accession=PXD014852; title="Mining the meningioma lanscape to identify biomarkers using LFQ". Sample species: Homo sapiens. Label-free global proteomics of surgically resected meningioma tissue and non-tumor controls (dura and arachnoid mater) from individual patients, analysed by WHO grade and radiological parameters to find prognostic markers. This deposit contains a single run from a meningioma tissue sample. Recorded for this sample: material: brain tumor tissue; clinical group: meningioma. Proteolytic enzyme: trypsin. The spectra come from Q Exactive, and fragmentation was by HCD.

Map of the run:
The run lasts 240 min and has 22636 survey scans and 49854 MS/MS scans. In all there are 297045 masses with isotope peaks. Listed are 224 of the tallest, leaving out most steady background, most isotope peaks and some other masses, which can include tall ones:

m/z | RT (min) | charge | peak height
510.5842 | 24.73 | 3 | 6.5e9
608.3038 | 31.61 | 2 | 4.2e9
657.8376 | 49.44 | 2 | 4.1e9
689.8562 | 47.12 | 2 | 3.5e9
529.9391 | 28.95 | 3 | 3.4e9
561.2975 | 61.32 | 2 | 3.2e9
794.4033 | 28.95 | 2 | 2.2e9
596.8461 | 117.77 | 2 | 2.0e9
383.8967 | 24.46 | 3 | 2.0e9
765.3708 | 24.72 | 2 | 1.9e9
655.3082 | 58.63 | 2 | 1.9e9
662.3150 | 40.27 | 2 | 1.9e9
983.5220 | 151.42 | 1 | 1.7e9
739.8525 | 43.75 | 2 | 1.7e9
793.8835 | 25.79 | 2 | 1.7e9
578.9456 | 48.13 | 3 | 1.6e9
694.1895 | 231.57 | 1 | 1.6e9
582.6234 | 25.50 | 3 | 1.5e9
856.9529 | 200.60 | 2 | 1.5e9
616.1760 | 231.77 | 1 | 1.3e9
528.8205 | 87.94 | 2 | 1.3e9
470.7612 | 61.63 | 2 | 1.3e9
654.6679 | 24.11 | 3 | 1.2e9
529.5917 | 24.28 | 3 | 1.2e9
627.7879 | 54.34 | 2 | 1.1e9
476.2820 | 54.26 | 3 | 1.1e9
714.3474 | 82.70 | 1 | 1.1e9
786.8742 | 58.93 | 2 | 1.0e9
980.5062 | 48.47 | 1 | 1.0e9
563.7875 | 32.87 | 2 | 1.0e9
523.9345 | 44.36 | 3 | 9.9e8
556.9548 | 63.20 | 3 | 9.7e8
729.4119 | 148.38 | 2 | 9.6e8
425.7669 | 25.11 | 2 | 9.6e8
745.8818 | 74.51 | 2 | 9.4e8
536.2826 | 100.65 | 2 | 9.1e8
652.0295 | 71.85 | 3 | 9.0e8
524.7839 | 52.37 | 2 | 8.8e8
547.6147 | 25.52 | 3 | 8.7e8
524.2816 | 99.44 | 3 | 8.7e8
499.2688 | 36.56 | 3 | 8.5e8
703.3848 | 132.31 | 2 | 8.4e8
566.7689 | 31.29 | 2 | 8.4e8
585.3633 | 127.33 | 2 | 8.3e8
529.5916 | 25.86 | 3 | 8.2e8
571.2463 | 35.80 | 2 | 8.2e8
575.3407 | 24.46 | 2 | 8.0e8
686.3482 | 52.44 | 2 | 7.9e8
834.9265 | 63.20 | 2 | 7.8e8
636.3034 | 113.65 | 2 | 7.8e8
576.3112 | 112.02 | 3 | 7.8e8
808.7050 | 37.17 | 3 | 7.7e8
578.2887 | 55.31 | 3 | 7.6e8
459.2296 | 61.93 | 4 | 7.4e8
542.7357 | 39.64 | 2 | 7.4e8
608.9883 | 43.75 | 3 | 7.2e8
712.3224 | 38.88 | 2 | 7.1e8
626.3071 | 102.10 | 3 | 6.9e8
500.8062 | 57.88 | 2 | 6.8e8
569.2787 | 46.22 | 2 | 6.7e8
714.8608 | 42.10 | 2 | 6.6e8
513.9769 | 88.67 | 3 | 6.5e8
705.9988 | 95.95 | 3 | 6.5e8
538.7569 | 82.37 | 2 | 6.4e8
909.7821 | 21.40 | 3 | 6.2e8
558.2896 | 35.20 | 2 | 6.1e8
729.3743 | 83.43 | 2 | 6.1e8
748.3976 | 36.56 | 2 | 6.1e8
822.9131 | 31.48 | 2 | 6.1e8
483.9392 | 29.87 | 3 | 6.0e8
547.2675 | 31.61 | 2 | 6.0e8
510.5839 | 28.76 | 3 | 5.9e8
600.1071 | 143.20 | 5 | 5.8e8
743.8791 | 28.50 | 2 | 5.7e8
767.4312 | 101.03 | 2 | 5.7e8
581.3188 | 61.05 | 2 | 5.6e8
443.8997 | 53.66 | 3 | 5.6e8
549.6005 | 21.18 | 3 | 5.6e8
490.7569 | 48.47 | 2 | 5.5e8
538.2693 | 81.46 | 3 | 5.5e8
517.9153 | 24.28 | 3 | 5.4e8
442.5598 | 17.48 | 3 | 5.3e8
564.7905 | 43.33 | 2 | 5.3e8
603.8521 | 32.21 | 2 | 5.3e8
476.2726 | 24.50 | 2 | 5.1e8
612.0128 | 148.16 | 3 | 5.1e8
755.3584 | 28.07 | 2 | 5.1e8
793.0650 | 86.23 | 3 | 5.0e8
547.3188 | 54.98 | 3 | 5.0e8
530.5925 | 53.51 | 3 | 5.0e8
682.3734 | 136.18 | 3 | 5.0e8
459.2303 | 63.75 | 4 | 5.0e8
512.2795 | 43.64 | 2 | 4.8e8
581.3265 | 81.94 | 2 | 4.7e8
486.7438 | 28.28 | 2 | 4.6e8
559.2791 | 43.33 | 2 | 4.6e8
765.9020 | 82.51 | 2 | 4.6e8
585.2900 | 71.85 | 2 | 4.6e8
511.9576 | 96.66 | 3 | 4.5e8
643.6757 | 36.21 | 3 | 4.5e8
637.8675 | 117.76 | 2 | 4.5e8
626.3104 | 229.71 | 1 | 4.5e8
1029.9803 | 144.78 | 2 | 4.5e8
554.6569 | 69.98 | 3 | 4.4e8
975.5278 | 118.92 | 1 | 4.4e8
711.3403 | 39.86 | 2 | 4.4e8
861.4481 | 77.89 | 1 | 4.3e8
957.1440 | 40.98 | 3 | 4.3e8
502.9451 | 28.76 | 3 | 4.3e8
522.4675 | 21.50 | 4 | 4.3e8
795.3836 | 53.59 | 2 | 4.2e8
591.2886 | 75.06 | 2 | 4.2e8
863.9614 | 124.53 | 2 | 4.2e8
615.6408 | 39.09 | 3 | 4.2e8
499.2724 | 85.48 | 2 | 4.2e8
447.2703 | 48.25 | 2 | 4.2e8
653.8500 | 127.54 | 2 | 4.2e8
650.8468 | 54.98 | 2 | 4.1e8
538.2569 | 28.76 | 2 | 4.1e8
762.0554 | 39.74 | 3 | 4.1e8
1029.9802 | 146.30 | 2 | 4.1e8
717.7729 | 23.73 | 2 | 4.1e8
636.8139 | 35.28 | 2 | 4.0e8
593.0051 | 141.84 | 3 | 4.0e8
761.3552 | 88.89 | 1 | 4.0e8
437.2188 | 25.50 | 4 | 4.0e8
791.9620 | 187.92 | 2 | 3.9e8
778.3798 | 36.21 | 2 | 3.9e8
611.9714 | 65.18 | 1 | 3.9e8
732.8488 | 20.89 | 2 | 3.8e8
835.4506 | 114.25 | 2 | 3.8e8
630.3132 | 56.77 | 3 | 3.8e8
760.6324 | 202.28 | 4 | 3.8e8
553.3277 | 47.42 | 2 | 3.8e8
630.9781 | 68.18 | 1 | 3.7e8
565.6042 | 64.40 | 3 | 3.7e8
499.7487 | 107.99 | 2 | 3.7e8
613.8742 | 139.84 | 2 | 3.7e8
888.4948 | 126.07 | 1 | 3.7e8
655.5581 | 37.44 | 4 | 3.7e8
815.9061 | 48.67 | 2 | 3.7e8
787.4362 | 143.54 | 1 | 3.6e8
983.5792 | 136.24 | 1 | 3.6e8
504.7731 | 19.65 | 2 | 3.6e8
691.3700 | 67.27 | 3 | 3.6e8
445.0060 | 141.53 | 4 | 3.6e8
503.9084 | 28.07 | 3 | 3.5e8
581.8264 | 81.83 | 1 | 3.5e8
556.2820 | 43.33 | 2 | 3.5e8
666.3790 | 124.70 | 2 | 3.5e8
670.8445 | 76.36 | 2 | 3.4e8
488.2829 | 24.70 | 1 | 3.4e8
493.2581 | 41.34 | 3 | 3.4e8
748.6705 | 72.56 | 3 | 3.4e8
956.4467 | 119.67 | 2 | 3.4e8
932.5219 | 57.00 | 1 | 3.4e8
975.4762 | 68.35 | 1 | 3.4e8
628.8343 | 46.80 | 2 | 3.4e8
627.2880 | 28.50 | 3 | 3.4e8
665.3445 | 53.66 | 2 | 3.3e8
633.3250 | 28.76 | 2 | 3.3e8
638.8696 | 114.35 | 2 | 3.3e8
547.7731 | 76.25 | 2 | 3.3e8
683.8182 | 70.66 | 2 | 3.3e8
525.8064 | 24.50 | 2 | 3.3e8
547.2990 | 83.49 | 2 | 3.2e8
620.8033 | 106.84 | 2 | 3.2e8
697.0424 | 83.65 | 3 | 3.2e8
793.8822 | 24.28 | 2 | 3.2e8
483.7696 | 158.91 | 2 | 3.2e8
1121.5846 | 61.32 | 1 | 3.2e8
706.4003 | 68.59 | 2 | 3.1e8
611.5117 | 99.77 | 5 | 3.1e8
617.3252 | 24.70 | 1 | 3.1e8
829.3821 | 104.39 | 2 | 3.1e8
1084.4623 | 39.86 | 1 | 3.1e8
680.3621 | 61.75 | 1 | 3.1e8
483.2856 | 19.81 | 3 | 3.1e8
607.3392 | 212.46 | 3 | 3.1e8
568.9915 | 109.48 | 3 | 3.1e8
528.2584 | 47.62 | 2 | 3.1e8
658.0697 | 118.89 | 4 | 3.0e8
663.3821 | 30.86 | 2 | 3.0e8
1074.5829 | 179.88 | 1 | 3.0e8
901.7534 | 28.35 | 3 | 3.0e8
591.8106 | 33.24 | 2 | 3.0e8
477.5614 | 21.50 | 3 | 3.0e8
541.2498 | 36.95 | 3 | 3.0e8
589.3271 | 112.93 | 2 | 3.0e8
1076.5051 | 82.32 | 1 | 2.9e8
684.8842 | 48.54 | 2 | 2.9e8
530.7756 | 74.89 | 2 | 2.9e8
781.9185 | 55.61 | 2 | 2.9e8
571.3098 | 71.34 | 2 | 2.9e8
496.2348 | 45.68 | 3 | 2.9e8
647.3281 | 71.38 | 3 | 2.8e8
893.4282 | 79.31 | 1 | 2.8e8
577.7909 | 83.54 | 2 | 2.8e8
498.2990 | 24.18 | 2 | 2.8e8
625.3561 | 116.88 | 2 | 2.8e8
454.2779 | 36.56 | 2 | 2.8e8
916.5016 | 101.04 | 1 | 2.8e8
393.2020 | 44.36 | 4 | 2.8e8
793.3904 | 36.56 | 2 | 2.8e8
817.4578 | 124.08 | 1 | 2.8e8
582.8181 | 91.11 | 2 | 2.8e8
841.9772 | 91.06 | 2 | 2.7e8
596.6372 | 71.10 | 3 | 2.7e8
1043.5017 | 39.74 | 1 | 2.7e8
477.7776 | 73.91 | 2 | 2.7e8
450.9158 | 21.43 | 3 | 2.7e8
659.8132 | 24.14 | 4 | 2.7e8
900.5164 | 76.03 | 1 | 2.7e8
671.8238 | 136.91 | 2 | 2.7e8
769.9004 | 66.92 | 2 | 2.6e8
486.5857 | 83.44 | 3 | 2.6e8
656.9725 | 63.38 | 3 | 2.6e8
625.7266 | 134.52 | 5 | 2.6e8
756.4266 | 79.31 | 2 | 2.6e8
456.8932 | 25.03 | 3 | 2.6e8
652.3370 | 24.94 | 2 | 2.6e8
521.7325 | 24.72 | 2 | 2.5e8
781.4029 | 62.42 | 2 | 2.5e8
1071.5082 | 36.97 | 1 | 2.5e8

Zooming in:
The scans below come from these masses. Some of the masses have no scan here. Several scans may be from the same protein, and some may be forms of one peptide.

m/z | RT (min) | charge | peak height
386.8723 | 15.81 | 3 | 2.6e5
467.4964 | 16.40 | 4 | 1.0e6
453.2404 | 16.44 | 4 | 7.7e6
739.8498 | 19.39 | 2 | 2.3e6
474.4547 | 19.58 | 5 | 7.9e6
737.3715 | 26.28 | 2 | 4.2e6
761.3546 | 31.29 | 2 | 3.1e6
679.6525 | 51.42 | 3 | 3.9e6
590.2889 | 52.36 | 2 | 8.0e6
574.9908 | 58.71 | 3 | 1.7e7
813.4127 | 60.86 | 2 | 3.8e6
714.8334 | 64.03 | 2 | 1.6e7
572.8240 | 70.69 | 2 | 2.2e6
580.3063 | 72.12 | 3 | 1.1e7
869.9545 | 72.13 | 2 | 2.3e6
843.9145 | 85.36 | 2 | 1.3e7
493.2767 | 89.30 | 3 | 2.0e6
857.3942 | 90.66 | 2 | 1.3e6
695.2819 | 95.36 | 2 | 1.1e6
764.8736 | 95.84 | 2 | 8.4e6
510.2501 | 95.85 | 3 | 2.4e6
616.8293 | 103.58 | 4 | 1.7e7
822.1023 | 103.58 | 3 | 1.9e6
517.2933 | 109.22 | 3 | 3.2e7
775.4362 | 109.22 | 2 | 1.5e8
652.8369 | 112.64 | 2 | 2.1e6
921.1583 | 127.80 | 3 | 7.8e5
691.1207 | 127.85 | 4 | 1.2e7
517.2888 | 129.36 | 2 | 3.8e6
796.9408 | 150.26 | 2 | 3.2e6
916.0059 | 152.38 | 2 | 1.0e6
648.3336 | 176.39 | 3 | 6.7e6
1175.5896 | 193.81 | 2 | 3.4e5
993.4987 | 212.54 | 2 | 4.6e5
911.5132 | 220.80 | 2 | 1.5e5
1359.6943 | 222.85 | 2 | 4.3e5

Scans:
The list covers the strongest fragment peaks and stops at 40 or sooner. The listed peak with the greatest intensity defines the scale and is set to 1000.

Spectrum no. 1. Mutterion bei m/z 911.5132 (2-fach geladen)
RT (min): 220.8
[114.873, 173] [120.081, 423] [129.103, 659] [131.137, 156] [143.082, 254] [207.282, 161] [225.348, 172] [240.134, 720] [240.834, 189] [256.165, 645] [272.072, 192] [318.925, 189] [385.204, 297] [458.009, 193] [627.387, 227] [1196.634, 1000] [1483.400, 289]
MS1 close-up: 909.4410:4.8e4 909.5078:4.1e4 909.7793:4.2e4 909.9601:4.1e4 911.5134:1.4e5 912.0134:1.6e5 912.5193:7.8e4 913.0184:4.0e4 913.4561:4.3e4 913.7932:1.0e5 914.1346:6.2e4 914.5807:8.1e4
Putative IDs:
  [Carbamyl]-VLEKLPGLVFLYMEK, probability 0.30
Fragment ions: imm. F 120.08, y1-H2O 129.10, b1 143.08, b2 256.17, b3 385.20, internal PGLVFL 627.39, y10 1196.63

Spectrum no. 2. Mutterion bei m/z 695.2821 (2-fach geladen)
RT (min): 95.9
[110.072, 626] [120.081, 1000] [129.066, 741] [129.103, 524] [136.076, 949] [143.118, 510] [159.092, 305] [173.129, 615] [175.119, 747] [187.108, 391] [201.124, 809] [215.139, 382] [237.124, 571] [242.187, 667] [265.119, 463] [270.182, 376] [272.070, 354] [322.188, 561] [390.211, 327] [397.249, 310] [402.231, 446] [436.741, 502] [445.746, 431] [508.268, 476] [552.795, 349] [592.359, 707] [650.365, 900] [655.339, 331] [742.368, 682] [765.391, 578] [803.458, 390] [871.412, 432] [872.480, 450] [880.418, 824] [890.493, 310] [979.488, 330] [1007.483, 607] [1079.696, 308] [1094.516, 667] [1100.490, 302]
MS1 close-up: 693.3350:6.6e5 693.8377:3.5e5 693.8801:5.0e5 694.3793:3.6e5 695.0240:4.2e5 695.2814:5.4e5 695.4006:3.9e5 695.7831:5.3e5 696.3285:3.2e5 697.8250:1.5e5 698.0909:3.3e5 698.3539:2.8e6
Putative IDs:
  EC[Carbamidomethyl]NDESFWFR, probability 0.99
Fragment ions: imm. F 120.08, imm. W 159.09, y1 175.12, b2-H2O 272.07, y2 322.19, y3 508.27, y4 655.34, y5 742.37, y6 871.41, y8 1100.49

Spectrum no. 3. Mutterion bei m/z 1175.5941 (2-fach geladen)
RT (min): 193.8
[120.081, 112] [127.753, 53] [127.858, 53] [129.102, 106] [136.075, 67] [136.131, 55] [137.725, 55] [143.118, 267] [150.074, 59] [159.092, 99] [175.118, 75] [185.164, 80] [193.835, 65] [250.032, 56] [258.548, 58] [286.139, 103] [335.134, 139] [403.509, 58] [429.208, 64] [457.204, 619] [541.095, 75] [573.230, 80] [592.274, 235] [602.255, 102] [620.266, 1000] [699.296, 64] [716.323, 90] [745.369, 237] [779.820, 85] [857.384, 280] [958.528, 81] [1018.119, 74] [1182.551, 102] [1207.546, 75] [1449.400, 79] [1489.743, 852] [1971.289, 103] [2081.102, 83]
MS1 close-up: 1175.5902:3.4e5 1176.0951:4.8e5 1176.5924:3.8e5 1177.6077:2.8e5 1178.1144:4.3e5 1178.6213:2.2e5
Putative IDs:
  [Carbamidomethyl]-LDGNYLKPPIPLDLMMC[Carbamidomethyl]FR, probability 0.40
Fragment ions: imm. F 120.08, imm. Y 136.08, a1 143.12, y1 175.12, b2 286.14, internal GNY 335.13, a4 429.21, b4 457.20, a5 592.27, b5-H2O 602.26, b5 620.27, b6-NH3 716.32, y12 2+ 745.37, y6 857.38, y9 1182.55, y12 1489.74

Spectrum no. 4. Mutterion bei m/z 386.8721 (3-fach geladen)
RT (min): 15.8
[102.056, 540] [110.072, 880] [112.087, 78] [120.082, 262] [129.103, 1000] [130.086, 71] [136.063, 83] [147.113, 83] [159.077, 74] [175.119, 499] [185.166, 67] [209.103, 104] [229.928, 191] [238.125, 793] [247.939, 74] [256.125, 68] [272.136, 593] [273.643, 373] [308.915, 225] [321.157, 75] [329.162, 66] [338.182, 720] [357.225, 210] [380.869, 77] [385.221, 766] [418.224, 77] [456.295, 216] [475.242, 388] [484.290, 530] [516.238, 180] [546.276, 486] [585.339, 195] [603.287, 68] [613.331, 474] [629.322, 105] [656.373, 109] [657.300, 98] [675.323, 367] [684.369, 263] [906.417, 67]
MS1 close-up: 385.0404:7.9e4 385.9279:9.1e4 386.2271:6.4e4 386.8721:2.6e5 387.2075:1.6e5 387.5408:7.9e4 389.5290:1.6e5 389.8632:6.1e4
Putative IDs:
  RDIVEAHYR, probability 0.99
Fragment ions: imm. E 102.06, imm. H 110.07, imm. R-NH3 112.09, y1 175.12, internal AH 209.10, y3 2+ 238.13, b2 272.14, y4 2+ 273.64, y2-NH3 321.16, y5-H2O 2+ 329.16, y2 338.18, a3 357.23, p-H2O 3+ 380.87, b3 385.22, a4 456.30, y3 475.24, b4 484.29, y4 546.28, a5 585.34, b5 613.33, a6 656.37, y5 675.32, b6 684.37

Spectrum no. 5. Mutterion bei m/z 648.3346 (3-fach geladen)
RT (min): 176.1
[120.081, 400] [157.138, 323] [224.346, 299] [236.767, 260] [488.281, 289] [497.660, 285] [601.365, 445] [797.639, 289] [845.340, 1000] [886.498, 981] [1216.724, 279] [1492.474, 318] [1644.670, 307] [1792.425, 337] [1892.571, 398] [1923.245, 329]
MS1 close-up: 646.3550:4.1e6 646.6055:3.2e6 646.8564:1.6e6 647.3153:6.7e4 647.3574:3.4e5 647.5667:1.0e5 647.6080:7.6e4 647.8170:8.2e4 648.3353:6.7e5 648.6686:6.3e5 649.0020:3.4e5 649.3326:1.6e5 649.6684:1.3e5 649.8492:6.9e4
Putative IDs:
  GHYTEGAELVDAVLDVVR, probability 0.60
Fragment ions: y4 488.28, y5 601.37, b8 845.34, y8 886.50

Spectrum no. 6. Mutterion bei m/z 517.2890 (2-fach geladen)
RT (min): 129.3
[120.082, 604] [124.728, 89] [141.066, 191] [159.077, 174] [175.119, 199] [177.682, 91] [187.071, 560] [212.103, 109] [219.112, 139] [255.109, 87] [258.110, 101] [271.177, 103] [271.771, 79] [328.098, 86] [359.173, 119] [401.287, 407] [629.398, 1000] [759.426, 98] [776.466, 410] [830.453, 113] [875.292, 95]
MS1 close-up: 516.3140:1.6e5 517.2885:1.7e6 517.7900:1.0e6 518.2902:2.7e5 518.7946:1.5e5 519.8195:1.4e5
Putative IDs:
  ADAFLDLIR, probability 0.99
Fragment ions: imm. F 120.08, a2 159.08, y1 175.12, b2 187.07, internal AF 219.11, b3 258.11, y2-NH3 271.18, y3 401.29, y5 629.40, y6 776.47

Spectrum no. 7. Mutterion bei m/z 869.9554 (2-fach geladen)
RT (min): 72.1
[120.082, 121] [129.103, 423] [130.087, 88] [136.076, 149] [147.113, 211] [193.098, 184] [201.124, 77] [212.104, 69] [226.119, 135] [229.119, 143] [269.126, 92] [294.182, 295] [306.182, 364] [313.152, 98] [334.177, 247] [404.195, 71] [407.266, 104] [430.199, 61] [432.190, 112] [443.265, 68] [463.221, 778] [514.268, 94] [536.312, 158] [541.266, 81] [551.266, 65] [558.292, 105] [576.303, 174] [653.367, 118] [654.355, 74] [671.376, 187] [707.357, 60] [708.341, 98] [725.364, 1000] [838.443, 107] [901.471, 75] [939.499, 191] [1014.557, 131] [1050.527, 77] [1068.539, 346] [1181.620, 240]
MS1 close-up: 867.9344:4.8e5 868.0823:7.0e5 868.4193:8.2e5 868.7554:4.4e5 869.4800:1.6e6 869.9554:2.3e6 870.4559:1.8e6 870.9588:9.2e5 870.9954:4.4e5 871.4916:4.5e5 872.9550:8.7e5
Putative IDs:
  LDSNKIETIPNGYFK, probability 0.99
Fragment ions: imm. F 120.08, y1-H2O 129.10, y1-NH3 130.09, imm. Y 136.08, y1 147.11, a2 201.12, internal PN 212.10, b2 229.12, internal PNG 269.13, y2 294.18, b4 430.20, internal PNGY 432.19, internal SNKI 443.27, y4 514.27, b5-NH3 541.27, b5 558.29, b6-H2O 653.37, b6-NH3 654.36, b6 671.38, y6-NH3 708.34, y6 725.36, y7 838.44, b8 901.47, y8 939.50, b9 1014.56, y9-H2O 1050.53, y9 1068.54, y10 1181.62

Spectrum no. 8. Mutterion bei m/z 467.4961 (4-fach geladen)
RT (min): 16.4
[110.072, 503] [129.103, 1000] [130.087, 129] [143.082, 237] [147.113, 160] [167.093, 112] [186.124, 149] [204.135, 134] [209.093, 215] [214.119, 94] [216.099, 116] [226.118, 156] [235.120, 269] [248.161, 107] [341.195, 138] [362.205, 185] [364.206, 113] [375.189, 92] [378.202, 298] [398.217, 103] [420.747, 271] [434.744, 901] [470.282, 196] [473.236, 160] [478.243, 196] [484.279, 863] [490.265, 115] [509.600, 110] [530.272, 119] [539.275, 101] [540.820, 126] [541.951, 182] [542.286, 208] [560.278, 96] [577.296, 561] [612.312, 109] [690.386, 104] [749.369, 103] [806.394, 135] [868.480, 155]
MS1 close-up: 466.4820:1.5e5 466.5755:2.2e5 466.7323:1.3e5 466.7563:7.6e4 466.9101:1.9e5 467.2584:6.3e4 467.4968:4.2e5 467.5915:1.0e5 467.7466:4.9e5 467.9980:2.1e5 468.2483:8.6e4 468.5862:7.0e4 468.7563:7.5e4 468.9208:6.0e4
Putative IDs:
  DKPHVNVGTIGHVDH[Carbamidomethyl]GK, probability 0.60
  DKPHVNVGTIGHVD[Carbamidomethyl]HGK, probability 0.10
Same sequence; the site is what is uncertain.
Fragment ions for the first candidate: imm. H 110.07, y1-H2O 129.10, y1-NH3 130.09, y1 147.11, y2-H2O 186.12, y2 204.14, b2-H2O 226.12, y6 2+ 375.19, y3 398.22, b4 478.24, y14 3+ 509.60, y10-H2O 2+ 530.27, y10 2+ 539.28, y15 3+ 541.95, y15 3+ 13C 542.29, y5 612.31, y6 749.37, y7 806.39

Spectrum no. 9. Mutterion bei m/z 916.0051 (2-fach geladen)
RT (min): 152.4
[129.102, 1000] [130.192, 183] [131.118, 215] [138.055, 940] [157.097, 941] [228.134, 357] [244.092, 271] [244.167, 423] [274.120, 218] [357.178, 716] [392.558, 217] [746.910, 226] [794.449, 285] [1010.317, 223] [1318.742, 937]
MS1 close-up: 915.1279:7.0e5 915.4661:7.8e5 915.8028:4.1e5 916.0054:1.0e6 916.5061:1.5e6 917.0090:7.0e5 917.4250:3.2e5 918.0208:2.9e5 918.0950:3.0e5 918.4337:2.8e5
Putative IDs:
  NLERRNHQPIVEGLR, probability 0.60
Fragment ions: b2 228.13, b3 357.18, y11 1318.74

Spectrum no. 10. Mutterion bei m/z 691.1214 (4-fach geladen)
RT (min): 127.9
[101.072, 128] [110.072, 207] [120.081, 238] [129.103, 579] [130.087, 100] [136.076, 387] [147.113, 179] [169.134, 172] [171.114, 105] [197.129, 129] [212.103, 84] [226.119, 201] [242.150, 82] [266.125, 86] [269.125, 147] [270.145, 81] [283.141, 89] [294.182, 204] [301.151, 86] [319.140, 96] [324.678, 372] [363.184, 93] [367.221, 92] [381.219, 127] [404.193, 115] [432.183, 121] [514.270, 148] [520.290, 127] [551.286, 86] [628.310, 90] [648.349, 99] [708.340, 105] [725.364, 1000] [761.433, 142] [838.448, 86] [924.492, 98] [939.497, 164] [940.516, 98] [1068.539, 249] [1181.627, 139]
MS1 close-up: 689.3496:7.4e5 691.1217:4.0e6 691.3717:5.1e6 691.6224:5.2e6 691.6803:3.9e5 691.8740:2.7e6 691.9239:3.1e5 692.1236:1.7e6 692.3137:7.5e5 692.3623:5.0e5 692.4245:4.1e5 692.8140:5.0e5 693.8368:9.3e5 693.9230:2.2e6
Relative to scan 7, this peptide measures about 1022.56 Da heavier. Shared peaks include that scan's y1, y2, y4, y6, y7, y8, y9 and y10.
Putative IDs:
  VPTAIHQLYLDSNKIETIPNGYFK, probability 0.90
Fragment ions: imm. Q 101.07, imm. H 110.07, imm. F 120.08, y1-H2O 129.10, y1-NH3 130.09, imm. Y 136.08, y1 147.11, a2 169.13, b2 197.13, internal PN 212.10, internal QL 242.15, internal HQ 266.13, internal PNG 269.13, internal PTA 270.15, y2 294.18, y6 2+ 363.18, y4 514.27, internal PTAIH 520.29, y5 628.31, internal PTAIHQ 648.35, y6-NH3 708.34, y6 725.36, y7 838.45, y8 939.50, y9 1068.54, y10 1181.63

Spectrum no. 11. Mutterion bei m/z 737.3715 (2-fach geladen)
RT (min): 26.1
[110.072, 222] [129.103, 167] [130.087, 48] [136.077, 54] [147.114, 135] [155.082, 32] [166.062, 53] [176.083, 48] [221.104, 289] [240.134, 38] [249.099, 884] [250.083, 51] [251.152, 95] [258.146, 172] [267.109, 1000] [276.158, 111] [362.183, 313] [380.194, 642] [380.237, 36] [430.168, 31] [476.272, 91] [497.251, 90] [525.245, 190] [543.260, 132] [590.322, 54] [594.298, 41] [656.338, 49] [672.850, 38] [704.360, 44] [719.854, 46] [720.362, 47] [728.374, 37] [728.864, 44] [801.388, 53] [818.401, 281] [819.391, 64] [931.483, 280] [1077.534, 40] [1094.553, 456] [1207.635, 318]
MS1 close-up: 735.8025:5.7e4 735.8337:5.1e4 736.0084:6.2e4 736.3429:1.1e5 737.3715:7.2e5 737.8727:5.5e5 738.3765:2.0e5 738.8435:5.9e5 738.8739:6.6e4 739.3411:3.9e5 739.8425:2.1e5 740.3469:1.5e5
Putative IDs:
  EHLYLNNNSIEK, probability 0.99
Fragment ions: imm. H 110.07, y1-H2O 129.10, y1-NH3 130.09, imm. Y 136.08, y1 147.11, b2-H2O 249.10, internal HL 251.15, y2-H2O 258.15, b2 267.11, y2 276.16, b3-H2O 362.18, b3 380.19, internal NNNS 430.17, y4 476.27, b4-H2O 525.25, b4 543.26, y5 590.32, b5 656.34, y11 2+ 672.85, y6 704.36, p-H2O 2+ 728.37, p-NH3 2+ 728.86, y7-NH3 801.39, y7 818.40, y8 931.48, y9-NH3 1077.53, y9 1094.55, y10 1207.64

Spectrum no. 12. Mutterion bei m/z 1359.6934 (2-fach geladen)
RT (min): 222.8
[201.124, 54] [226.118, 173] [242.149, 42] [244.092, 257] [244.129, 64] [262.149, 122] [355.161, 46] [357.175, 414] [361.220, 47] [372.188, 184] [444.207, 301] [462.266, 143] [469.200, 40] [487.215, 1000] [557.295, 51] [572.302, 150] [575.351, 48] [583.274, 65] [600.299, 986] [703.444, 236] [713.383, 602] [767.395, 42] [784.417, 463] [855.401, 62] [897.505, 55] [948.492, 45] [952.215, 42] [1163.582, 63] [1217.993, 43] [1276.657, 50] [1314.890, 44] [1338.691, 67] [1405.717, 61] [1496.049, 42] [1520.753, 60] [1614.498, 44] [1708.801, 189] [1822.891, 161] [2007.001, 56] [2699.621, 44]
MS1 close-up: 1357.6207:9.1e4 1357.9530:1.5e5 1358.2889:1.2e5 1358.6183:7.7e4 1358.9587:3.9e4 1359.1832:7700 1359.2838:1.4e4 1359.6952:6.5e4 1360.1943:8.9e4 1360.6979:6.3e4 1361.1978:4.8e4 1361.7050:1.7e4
Putative IDs:
  [Carbamyl]-SLQDIIAILGMDELSEEDKLTVSR, probability 0.90
Fragment ions: internal LS 201.12, b2-H2O 226.12, internal LQ 242.15, internal QD 244.09, b2 244.13, y2 262.15, b3-NH3 355.16, internal LQD 357.18, y3 361.22, b3 372.19, y4 462.27, b4-H2O 469.20, b4 487.22, a5 572.30, y5 575.35, b5-NH3 583.27, b5 600.30, y6 703.44, b6 713.38, b7-NH3 767.40, b7 784.42, b8 897.51, y10 1163.58, y12 1405.72, y13 1520.75, y15 1708.80

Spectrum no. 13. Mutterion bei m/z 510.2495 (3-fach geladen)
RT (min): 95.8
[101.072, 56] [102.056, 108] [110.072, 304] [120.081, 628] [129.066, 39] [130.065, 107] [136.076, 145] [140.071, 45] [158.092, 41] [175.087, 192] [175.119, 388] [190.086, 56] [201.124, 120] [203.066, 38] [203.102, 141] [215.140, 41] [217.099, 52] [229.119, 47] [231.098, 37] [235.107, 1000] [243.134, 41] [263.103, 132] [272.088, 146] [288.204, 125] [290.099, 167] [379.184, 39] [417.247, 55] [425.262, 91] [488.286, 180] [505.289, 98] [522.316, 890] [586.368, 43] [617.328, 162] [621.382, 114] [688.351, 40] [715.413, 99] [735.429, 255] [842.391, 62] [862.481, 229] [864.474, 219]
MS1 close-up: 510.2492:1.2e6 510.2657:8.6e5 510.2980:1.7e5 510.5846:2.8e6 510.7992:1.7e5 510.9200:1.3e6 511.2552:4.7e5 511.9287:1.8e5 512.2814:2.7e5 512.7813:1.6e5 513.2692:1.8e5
Putative IDs:
  DFSSDLENVPHLR, probability 0.99
Fragment ions: imm. E 102.06, imm. H 110.07, imm. F 120.08, y1-NH3 158.09, y1 175.12, internal DL-CO 201.12, internal SD 203.07, internal LE-CO 215.14, internal DL 229.12, a2 235.11, internal LE 243.13, b2 263.10, internal SSD-H2O 272.09, y2 288.20, internal SSD 290.10, y3 425.26, y4-NH3 505.29, y4 522.32, y5 621.38, y6 735.43, y7 864.47

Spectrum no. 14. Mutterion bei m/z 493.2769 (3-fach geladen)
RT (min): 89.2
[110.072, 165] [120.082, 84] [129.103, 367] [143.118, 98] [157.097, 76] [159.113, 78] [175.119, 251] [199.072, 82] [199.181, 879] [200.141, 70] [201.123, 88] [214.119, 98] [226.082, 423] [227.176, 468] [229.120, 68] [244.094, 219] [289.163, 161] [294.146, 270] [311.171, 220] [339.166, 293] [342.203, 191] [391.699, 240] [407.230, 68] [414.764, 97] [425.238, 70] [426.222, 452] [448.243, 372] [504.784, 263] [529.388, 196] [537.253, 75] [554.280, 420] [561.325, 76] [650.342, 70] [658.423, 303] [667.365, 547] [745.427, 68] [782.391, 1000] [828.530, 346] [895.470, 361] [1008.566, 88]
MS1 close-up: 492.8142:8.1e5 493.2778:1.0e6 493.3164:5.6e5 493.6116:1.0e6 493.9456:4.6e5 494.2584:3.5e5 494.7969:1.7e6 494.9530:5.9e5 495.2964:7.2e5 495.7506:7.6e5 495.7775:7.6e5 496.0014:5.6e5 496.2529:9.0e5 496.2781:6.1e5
Putative IDs:
  ENLLLLDLQHNR, probability 0.99
Fragment ions: imm. H 110.07, y1 175.12, internal LL-CO 199.18, internal LD-CO 201.12, b2-H2O 226.08, internal LL 227.18, internal LD 229.12, b2 244.09, y2 289.16, b3-H2O 339.17, internal LLD 342.20, y6 2+ 391.70, y3 426.22, y7 2+ 448.24, y8 2+ 504.78, y4-NH3 537.25, y4 554.28, y9 2+ 561.33, y5-NH3 650.34, y5 667.37, y6 782.39, y7 895.47, y8 1008.57

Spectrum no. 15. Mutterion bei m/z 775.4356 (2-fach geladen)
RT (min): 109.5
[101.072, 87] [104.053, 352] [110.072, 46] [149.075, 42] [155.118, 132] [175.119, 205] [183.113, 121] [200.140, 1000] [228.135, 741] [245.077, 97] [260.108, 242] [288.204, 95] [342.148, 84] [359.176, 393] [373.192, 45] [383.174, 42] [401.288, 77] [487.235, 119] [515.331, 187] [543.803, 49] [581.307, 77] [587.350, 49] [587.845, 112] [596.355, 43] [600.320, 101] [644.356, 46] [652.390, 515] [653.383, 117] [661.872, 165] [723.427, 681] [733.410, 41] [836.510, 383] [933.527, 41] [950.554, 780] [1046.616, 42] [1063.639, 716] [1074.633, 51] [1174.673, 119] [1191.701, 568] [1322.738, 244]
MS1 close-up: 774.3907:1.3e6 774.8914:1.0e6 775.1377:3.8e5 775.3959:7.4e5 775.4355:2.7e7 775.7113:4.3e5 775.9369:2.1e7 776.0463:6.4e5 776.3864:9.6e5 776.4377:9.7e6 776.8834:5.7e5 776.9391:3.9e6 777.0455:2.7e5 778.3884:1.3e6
Putative IDs:
  NLMQLNLAHNILR, probability 0.99
Fragment ions: imm. Q 101.07, imm. M 104.05, imm. H 110.07, y1 175.12, a2 200.14, b2 228.14, internal MQ 260.11, y2 288.20, b3-NH3 342.15, b3 359.18, internal LMQ 373.19, y3 401.29, b4 487.24, y4 515.33, y10-NH3 2+ 587.85, y10 2+ 596.36, b5 600.32, y5 652.39, y11 2+ 661.87, y6 723.43, y7 836.51, y8-NH3 933.53, y8 950.55, y9-NH3 1046.62, y9 1063.64, y10-NH3 1174.67, y10 1191.70, y11 1322.74

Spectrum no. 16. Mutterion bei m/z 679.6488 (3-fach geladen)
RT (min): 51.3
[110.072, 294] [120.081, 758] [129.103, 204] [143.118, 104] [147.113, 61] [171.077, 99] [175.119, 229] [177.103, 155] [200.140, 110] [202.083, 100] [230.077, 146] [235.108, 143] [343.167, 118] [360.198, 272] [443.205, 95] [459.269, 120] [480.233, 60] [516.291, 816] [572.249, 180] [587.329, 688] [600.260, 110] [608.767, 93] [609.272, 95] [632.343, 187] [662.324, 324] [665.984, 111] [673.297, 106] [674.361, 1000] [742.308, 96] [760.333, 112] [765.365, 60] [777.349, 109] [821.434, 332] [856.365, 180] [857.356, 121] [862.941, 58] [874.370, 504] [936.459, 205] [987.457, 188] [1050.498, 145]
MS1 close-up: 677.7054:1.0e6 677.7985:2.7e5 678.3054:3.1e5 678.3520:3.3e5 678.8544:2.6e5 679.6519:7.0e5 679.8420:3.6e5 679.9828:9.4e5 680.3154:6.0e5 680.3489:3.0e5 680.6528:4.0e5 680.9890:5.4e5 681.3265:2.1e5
Putative IDs:
  TGFHETSNINDFSAGVANR, probability 0.90
Fragment ions: imm. H 110.07, imm. F 120.08, y1 175.12, internal SN 202.08, internal ND 230.08, internal FS 235.11, y3 360.20, b4 443.21, y4 459.27, y5 516.29, b5 572.25, y6 587.33, b11-NH3 2+ 600.26, b11 2+ 608.77, b11 2+ 13C 609.27, b6 673.30, y7 674.36, b7 760.33, y8 821.43, b8-H2O 856.37, b8 874.37, y9 936.46, b9 987.46, y10 1050.50

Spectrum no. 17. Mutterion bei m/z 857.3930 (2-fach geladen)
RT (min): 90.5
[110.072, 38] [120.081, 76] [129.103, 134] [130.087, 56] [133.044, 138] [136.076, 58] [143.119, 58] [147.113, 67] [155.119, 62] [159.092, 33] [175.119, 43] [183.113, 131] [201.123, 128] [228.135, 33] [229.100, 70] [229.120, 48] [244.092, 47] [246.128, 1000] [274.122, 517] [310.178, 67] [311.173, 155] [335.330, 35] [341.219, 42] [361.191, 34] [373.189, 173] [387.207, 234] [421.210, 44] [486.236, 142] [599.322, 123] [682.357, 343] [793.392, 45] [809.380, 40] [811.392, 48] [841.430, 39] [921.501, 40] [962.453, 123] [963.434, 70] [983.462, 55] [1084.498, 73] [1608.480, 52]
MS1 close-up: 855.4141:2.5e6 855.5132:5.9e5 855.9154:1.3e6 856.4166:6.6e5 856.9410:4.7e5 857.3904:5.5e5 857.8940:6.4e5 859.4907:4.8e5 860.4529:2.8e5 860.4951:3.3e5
Putative IDs:
  C[Carbamidomethyl]LLNETGDEPFQYK, probability 0.99
Fragment ions: imm. F 120.08, y1-H2O 129.10, y1-NH3 130.09, a1 133.04, imm. Y 136.08, y1 147.11, internal LN 228.14, internal NE 244.09, a2 246.13, b2 274.12, y2 310.18, internal LLN 341.22, internal PFQ 373.19, b3 387.21, y3-NH3 421.21, y5 682.36, y6-H2O 793.39, y6 811.39, y9 1084.50

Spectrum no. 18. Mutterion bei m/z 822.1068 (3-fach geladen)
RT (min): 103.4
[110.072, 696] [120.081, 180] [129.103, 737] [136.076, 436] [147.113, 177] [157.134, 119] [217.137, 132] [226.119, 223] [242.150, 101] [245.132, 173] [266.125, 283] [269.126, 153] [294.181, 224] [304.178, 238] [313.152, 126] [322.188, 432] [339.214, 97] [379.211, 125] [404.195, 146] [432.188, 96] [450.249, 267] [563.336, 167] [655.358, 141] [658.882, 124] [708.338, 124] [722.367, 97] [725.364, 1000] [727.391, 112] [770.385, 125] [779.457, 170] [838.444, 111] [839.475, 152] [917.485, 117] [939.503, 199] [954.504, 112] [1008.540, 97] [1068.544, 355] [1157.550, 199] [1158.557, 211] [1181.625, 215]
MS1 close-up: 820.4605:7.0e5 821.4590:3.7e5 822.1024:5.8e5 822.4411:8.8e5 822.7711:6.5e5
Against scan 10, the neutral mass is about 297.16 Da lighter. Recurring here: scan 10's y1, y2, y6, y7, y8, y9 and y10.
Putative IDs:
  AIHQLYLDSNKIETIPNGYFK, probability 0.90
Fragment ions: imm. H 110.07, imm. F 120.08, y1-H2O 129.10, imm. Y 136.08, y1 147.11, a2 157.13, internal QL 242.15, internal HQ 266.13, internal PNG 269.13, y2 294.18, b3-H2O 304.18, b3 322.19, internal IHQ 379.21, internal PNGY 432.19, b4 450.25, b5 563.34, y11 2+ 655.36, y6-NH3 708.34, y6 725.36, y7 838.44, b7 839.48, y8 939.50, b8 954.50, y9 1068.54, y10 1181.63

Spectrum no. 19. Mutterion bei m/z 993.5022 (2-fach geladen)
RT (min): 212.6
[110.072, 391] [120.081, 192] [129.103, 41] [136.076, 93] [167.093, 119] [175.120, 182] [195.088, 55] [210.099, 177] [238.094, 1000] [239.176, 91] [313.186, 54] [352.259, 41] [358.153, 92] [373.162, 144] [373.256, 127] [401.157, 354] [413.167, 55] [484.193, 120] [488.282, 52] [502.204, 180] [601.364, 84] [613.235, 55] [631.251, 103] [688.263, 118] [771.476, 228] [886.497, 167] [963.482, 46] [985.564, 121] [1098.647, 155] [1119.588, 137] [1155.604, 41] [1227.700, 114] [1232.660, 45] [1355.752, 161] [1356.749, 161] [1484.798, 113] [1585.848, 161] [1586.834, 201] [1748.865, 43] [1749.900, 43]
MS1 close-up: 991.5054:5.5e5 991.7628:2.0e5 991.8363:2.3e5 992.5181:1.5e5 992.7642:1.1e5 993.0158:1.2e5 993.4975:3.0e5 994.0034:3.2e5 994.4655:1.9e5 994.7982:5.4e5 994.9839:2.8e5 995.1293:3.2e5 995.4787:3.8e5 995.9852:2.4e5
Putative IDs:
  [Carbamyl]-GHYTEGAELVDAVLDVVR, probability 0.90
Fragment ions: imm. H 110.07, imm. Y 136.08, y1 175.12, a2 210.10, b2 238.09, a3 373.16, y3 373.26, b3 401.16, b4-H2O 484.19, y4 488.28, b4 502.20, y5 601.36, b5-H2O 613.24, b5 631.25, b6 688.26, y7 771.48, y8 886.50, y9 985.56, y10 1098.65, y11 1227.70, y13 1355.75, y13 13C 1356.75, y14 1484.80, y15 1585.85

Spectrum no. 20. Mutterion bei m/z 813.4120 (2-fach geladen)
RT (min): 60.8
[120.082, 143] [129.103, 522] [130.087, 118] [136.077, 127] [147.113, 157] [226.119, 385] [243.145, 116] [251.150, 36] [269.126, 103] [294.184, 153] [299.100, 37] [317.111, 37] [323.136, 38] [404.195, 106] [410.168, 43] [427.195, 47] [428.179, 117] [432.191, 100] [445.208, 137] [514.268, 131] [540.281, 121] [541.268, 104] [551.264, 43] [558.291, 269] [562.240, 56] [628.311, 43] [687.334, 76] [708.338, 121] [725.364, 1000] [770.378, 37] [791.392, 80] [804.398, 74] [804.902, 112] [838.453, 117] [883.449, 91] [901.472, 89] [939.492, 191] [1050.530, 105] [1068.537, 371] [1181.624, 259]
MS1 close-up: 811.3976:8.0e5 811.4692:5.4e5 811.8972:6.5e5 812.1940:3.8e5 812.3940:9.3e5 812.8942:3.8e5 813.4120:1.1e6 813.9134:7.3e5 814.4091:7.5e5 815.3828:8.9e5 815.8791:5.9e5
Against scan 7, this peptide measures about 113.09 Da lighter. Shared peaks include that scan's y1, y2, y4, y6, y7, y8, y9 and y10. Shifted by that mass: that scan's b4 to 317.11 (b3 here), b5 to 445.21 (b4 here), b6 to 558.29 (b5 here), b9 to 901.47 (b8 here).
Putative IDs:
  DSNKIETIPNGYFK, probability 0.99
Fragment ions: imm. F 120.08, y1-H2O 129.10, y1-NH3 130.09, imm. Y 136.08, y1 147.11, internal NK 243.15, internal PNG 269.13, y2 294.18, b3-H2O 299.10, b3 317.11, b4-H2O 427.20, b4-NH3 428.18, internal PNGY 432.19, b4 445.21, y4 514.27, b5-H2O 540.28, b5-NH3 541.27, b5 558.29, y5 628.31, b6 687.33, y6-NH3 708.34, y6 725.36, b7-H2O 770.38, p-NH3 2+ 804.90, y7 838.45, b8-H2O 883.45, b8 901.47, y8 939.49, y9-H2O 1050.53, y9 1068.54, y10 1181.62

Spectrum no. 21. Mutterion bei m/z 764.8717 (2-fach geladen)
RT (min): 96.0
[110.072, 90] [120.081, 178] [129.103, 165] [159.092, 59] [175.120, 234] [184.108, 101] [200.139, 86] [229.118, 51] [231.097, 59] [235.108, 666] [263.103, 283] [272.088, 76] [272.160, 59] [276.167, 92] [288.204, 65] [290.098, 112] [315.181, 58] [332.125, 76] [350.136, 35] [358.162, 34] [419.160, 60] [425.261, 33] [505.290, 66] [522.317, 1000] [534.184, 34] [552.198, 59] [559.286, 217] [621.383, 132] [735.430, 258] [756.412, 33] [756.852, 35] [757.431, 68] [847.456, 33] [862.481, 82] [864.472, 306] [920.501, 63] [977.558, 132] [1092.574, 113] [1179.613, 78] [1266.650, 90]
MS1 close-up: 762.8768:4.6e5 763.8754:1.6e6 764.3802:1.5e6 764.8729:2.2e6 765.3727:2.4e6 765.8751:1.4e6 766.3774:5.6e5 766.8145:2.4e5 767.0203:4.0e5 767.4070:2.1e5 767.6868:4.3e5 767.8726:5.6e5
The same neutral mass as scan 13, at another charge and at about the same time. Recurring here: scan 13's b2, y1, y2, y3, y4, y5, y6 and y7.
Putative IDs:
  DFSSDLENVPHLR, probability 0.99
Fragment ions: imm. H 110.07, imm. F 120.08, y1 175.12, internal DL 229.12, a2 235.11, b2 263.10, internal SSD-H2O 272.09, y2 288.20, internal SSD 290.10, b3-H2O 332.13, b3 350.14, internal DLE 358.16, b4-H2O 419.16, y3 425.26, y4-NH3 505.29, y4 522.32, b5-H2O 534.18, b5 552.20, y5 621.38, y6 735.43, y7 864.47, y8 977.56, y9 1092.57, y10 1179.61, y11 1266.65

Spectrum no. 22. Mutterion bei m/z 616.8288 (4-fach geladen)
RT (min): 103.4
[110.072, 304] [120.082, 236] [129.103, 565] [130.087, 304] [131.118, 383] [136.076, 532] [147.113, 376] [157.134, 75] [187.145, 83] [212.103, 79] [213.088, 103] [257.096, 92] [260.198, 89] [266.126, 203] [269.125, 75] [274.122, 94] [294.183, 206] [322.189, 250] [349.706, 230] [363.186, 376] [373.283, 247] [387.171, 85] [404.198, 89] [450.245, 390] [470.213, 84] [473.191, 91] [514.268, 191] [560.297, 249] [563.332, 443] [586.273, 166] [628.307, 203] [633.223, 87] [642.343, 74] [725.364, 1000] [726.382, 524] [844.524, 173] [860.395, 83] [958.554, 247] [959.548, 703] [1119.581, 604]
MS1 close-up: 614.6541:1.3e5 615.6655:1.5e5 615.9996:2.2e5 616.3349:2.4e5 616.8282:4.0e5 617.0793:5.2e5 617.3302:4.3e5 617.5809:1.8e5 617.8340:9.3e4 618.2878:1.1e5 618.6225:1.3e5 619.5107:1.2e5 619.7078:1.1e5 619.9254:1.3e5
The same neutral mass as scan 18, at another charge and at about the same time. Recurring here: scan 18's b3, b4, b5, y1, y2 and y6.
Putative IDs:
  AIHQLYLDSNKIETIPNGYFK, probability 0.99
Fragment ions: imm. H 110.07, imm. F 120.08, y1-H2O 129.10, y1-NH3 130.09, imm. Y 136.08, y1 147.11, a2 157.13, internal PN 212.10, internal HQ 266.13, internal PNG 269.13, y2 294.18, b3 322.19, y6 2+ 363.19, b4 450.25, y4 514.27, b5 563.33, y5 628.31, b11 2+ 642.34, y6 725.36

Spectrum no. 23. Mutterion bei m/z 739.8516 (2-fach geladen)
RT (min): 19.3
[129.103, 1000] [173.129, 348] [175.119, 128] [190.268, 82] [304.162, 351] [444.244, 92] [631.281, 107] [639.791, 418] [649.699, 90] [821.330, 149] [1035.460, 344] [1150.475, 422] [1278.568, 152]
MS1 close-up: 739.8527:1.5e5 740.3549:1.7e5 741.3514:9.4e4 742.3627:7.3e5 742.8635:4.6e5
Putative IDs:
  SIKDTIC[Carbamidomethyl]NQDER, probability 0.99
Fragment ions: a2 173.13, y1 175.12, y2 304.16, b4 444.24, y10-NH3 2+ 631.28, y10 2+ 639.79, y6 821.33, y8 1035.46, y9 1150.48, y10 1278.57

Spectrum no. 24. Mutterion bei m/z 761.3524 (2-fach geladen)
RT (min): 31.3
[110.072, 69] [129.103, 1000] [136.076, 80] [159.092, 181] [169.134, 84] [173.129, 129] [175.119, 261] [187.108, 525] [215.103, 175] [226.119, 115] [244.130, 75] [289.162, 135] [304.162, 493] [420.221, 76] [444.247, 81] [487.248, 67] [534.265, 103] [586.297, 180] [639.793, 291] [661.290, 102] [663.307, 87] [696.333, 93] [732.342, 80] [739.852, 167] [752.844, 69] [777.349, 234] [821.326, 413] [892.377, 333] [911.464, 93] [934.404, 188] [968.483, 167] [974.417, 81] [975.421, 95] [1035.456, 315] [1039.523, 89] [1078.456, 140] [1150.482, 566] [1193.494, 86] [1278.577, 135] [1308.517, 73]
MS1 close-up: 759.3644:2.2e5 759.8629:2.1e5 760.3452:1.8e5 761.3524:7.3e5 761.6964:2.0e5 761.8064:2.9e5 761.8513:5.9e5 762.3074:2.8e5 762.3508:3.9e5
Against scan 23, the neutral mass is about 43.00 Da heavier. Recurring here: that scan's y1, y2, y6, y8, y9, y10 and y10 2+. Moved by the same mass: that scan's b4 to 487.25.
Putative IDs:
  [Carbamyl]-SIKDTIC[Carbamidomethyl]NQDER, probability 0.85
Fragment ions: y1 175.12, b2-H2O 226.12, b2 244.13, y2 304.16, b4 487.25, y10 2+ 639.79, y5 661.29, y11 2+ 696.33, p-NH3 2+ 752.84, y6 821.33, y7 934.40, y8 1035.46, y9 1150.48, y10 1278.58

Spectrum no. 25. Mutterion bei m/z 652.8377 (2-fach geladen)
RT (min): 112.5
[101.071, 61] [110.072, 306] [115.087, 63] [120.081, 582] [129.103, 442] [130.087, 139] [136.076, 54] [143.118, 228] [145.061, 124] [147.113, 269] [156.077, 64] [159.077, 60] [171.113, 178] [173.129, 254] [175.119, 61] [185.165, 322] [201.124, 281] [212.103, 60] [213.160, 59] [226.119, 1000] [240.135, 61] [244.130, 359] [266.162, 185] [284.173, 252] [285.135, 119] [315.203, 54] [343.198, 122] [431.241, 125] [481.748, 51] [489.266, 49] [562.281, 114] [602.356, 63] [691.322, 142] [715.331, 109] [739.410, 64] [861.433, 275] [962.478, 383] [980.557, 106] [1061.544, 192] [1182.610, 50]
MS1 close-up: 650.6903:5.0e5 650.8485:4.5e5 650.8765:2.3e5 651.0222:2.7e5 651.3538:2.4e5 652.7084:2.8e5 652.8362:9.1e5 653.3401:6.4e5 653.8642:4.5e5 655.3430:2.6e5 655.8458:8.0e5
Putative IDs:
  [Carbamyl]-TVVTGIEMFHK, probability 0.90
Fragment ions: imm. H 110.07, imm. F 120.08, y1-H2O 129.10, y1-NH3 130.09, internal GI-CO 143.12, b1 145.06, y1 147.11, internal TG 159.08, internal GI 171.11, internal VT-CO 173.13, internal VT 201.12, b2-H2O 226.12, b2 244.13, y2-H2O 266.16, y2 284.17, internal FH 285.14, a3 315.20, b3 343.20, y3 431.24, y8 2+ 481.75, y4 562.28, y5 691.32, y7 861.43, y8 962.48, y9 1061.54

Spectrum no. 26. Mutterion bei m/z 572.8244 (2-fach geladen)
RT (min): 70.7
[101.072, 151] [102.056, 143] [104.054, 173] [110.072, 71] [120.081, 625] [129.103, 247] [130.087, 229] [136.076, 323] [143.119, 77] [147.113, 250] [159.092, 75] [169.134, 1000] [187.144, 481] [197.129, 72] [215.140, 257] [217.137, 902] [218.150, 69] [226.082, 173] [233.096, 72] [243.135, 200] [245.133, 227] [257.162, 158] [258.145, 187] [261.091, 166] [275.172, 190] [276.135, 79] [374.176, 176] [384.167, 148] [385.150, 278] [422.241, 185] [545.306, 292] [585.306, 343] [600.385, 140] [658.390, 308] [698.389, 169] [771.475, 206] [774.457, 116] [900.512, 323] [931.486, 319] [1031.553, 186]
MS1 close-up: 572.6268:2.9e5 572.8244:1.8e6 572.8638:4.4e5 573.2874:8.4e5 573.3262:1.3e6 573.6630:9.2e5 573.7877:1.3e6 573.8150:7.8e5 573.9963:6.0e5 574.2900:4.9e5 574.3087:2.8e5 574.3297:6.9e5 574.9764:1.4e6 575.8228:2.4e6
Putative IDs:
  IMELINNVAK, probability 0.99
Fragment ions: imm. E 102.06, imm. M 104.05, y1-H2O 129.10, y1-NH3 130.09, y1 147.11, a2 217.14, y2 218.15, b2 245.13, b3 374.18, y5 545.31, y6 658.39, y7 771.48, y8 900.51, y9 1031.55

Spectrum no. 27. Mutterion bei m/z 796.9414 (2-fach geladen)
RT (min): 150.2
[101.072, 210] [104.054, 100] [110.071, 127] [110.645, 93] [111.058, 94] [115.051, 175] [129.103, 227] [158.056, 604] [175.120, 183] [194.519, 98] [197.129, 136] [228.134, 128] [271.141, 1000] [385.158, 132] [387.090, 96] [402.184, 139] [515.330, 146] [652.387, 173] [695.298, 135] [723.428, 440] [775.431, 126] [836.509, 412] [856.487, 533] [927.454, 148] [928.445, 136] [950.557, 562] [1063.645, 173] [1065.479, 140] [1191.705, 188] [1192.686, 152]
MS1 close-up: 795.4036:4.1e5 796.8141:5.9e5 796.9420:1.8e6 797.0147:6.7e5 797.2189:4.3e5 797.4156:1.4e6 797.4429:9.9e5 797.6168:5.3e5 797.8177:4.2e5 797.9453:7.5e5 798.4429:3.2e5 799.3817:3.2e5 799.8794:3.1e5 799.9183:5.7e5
Against scan 15, this peptide measures about 43.01 Da heavier. The peaks in common include that scan's y1, y4, y5, y6, y7, y8, y9 and y10. Shifted by that mass: that scan's b2 to 271.14, b3 to 402.18.
Putative IDs:
  [Carbamyl]-NLMQLNLAHNILR, probability 0.85
Fragment ions: imm. Q 101.07, imm. M 104.05, imm. H 110.07, b1 158.06, y1 175.12, internal LN 228.13, b2 271.14, b3-NH3 385.16, b3 402.18, y4 515.33, y5 652.39, y6 723.43, y7 836.51, y8 950.56, y9 1063.65, y10 1191.71

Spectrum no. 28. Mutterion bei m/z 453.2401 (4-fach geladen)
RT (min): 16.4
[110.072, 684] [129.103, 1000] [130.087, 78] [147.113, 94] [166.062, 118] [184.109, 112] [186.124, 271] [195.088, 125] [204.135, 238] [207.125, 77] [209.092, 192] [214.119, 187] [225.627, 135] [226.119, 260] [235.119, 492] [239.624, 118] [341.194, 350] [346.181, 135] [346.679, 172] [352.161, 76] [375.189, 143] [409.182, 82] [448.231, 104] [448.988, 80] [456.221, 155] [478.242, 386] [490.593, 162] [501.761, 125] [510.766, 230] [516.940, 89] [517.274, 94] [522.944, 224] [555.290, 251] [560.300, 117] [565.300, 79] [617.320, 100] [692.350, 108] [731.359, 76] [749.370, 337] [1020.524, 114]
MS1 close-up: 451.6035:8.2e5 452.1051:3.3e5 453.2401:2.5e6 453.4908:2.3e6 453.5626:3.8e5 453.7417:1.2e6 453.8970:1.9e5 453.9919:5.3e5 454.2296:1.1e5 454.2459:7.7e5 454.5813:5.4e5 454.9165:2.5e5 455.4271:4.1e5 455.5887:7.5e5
Putative IDs:
  DKPHVNVGTIGHVDHGK, probability 0.99
Fragment ions: imm. H 110.07, y1-H2O 129.10, y1-NH3 130.09, y1 147.11, y2-H2O 186.12, internal GH 195.09, y2 204.14, internal PH-CO 207.13, internal VN 214.12, b2-H2O 226.12, internal PH 235.12, b4 2+ 239.62, y3 341.19, b6 2+ 346.18, y6 2+ 346.68, internal HVD 352.16, y7 2+ 375.19, internal GHVD 409.18, internal PHVN 448.23, p-NH3 4+ 448.99, y4 456.22, b4 478.24, b14 3+ 490.59, y10-H2O 2+ 501.76, y10 2+ 510.77, y15 3+ 522.94, y5 555.29, y11 2+ 560.30, y12 2+ 617.32, y6 692.35, y7-H2O 731.36, y7 749.37, y10 1020.52

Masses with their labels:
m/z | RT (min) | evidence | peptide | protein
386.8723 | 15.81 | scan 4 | RDIVEAHYR | GLUL
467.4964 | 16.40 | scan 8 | DKPHVNVGTIGHVDH[Carbamidomethyl]GK (uncertain) | TUFM, if the peptide is right
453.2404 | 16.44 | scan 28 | DKPHVNVGTIGHVDHGK | TUFM
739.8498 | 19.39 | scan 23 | SIKDTIC[Carbamidomethyl]NQDER | CORO1C
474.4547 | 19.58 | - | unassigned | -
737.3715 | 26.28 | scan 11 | EHLYLNNNSIEK | PRELP
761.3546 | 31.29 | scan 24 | [Carbamyl]-SIKDTIC[Carbamidomethyl]NQDER | CORO1C
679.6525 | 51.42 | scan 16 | TGFHETSNINDFSAGVANR | GLUL
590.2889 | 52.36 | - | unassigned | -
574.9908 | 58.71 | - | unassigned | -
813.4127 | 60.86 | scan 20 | DSNKIETIPNGYFK | PRELP
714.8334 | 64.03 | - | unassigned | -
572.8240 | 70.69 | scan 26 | IMELINNVAK | ATP5F1B
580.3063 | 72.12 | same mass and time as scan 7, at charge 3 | LDSNKIETIPNGYFK | PRELP
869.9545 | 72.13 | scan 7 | LDSNKIETIPNGYFK | PRELP
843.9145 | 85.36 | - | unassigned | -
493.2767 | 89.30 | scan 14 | ENLLLLDLQHNR | PRELP
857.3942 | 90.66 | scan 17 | C[Carbamidomethyl]LLNETGDEPFQYK | GLUL
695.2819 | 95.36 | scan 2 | EC[Carbamidomethyl]NDESFWFR | OCIAD1
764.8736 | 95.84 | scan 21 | DFSSDLENVPHLR | PRELP
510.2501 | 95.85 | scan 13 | DFSSDLENVPHLR | PRELP
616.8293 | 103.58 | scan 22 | AIHQLYLDSNKIETIPNGYFK | PRELP
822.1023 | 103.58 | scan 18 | AIHQLYLDSNKIETIPNGYFK | PRELP
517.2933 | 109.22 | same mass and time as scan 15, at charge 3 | NLMQLNLAHNILR | PRELP
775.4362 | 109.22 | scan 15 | NLMQLNLAHNILR | PRELP
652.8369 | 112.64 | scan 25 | [Carbamyl]-TVVTGIEMFHK | TUFM
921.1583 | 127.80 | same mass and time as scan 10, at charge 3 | VPTAIHQLYLDSNKIETIPNGYFK | PRELP
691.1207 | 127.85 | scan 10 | VPTAIHQLYLDSNKIETIPNGYFK | PRELP
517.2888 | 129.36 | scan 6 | ADAFLDLIR | SLC1A3
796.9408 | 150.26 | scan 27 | [Carbamyl]-NLMQLNLAHNILR | PRELP
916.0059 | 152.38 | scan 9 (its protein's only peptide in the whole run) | NLERRNHQPIVEGLR (uncertain) | ARL13A, if the peptide is right (rests on one peptide)
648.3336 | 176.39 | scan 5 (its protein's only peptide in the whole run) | GHYTEGAELVDAVLDVVR (uncertain) | TUBB4A (or a close relative), if the peptide is right (rests on one peptide)
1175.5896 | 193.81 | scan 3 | [Carbamidomethyl]-LDGNYLKPPIPLDLMMC[Carbamidomethyl]FR (only a guess) | PRELP, if the peptide is right
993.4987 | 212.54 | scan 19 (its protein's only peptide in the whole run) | [Carbamyl]-GHYTEGAELVDAVLDVVR | TUBB4A (or a close relative) (rests on one peptide)
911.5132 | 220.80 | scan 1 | [Carbamyl]-VLEKLPGLVFLYMEK (only a guess) | PRELP, if the peptide is right
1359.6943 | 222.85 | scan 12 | [Carbamyl]-SLQDIIAILGMDELSEEDKLTVSR | ATP5F1B

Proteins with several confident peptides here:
- Scans 4, 16 and 17: 3 peptides of Glutamine synthetase (GLUL, P15104). These scans cover residues 173-181, 301-319 and 359-372 of its 373 residues.
- Scans 7, 10, 11, 13, 14, 15, 18, 20, 21, 22 and 27: 8 peptides of Prolargin (PRELP, P51888). These scans cover residues 195-206, 222-234, 240-263, 314-325 and 341-353 of its 382 residues. Scans 1 and 3 may belong here too.
- Scans 12 and 26: 2 peptides of ATP synthase F(1) complex subunit beta, mitochondrial (ATP5F1B, P06576). These scans cover residues 216-225 and 433-456 of its 529 residues.
- Scans 25 and 28: 2 peptides of Elongation factor Tu, mitochondrial (TUFM, P49411). These scans cover residues 57-73 and 304-314 of its 455 residues. Scan 8 may belong here too.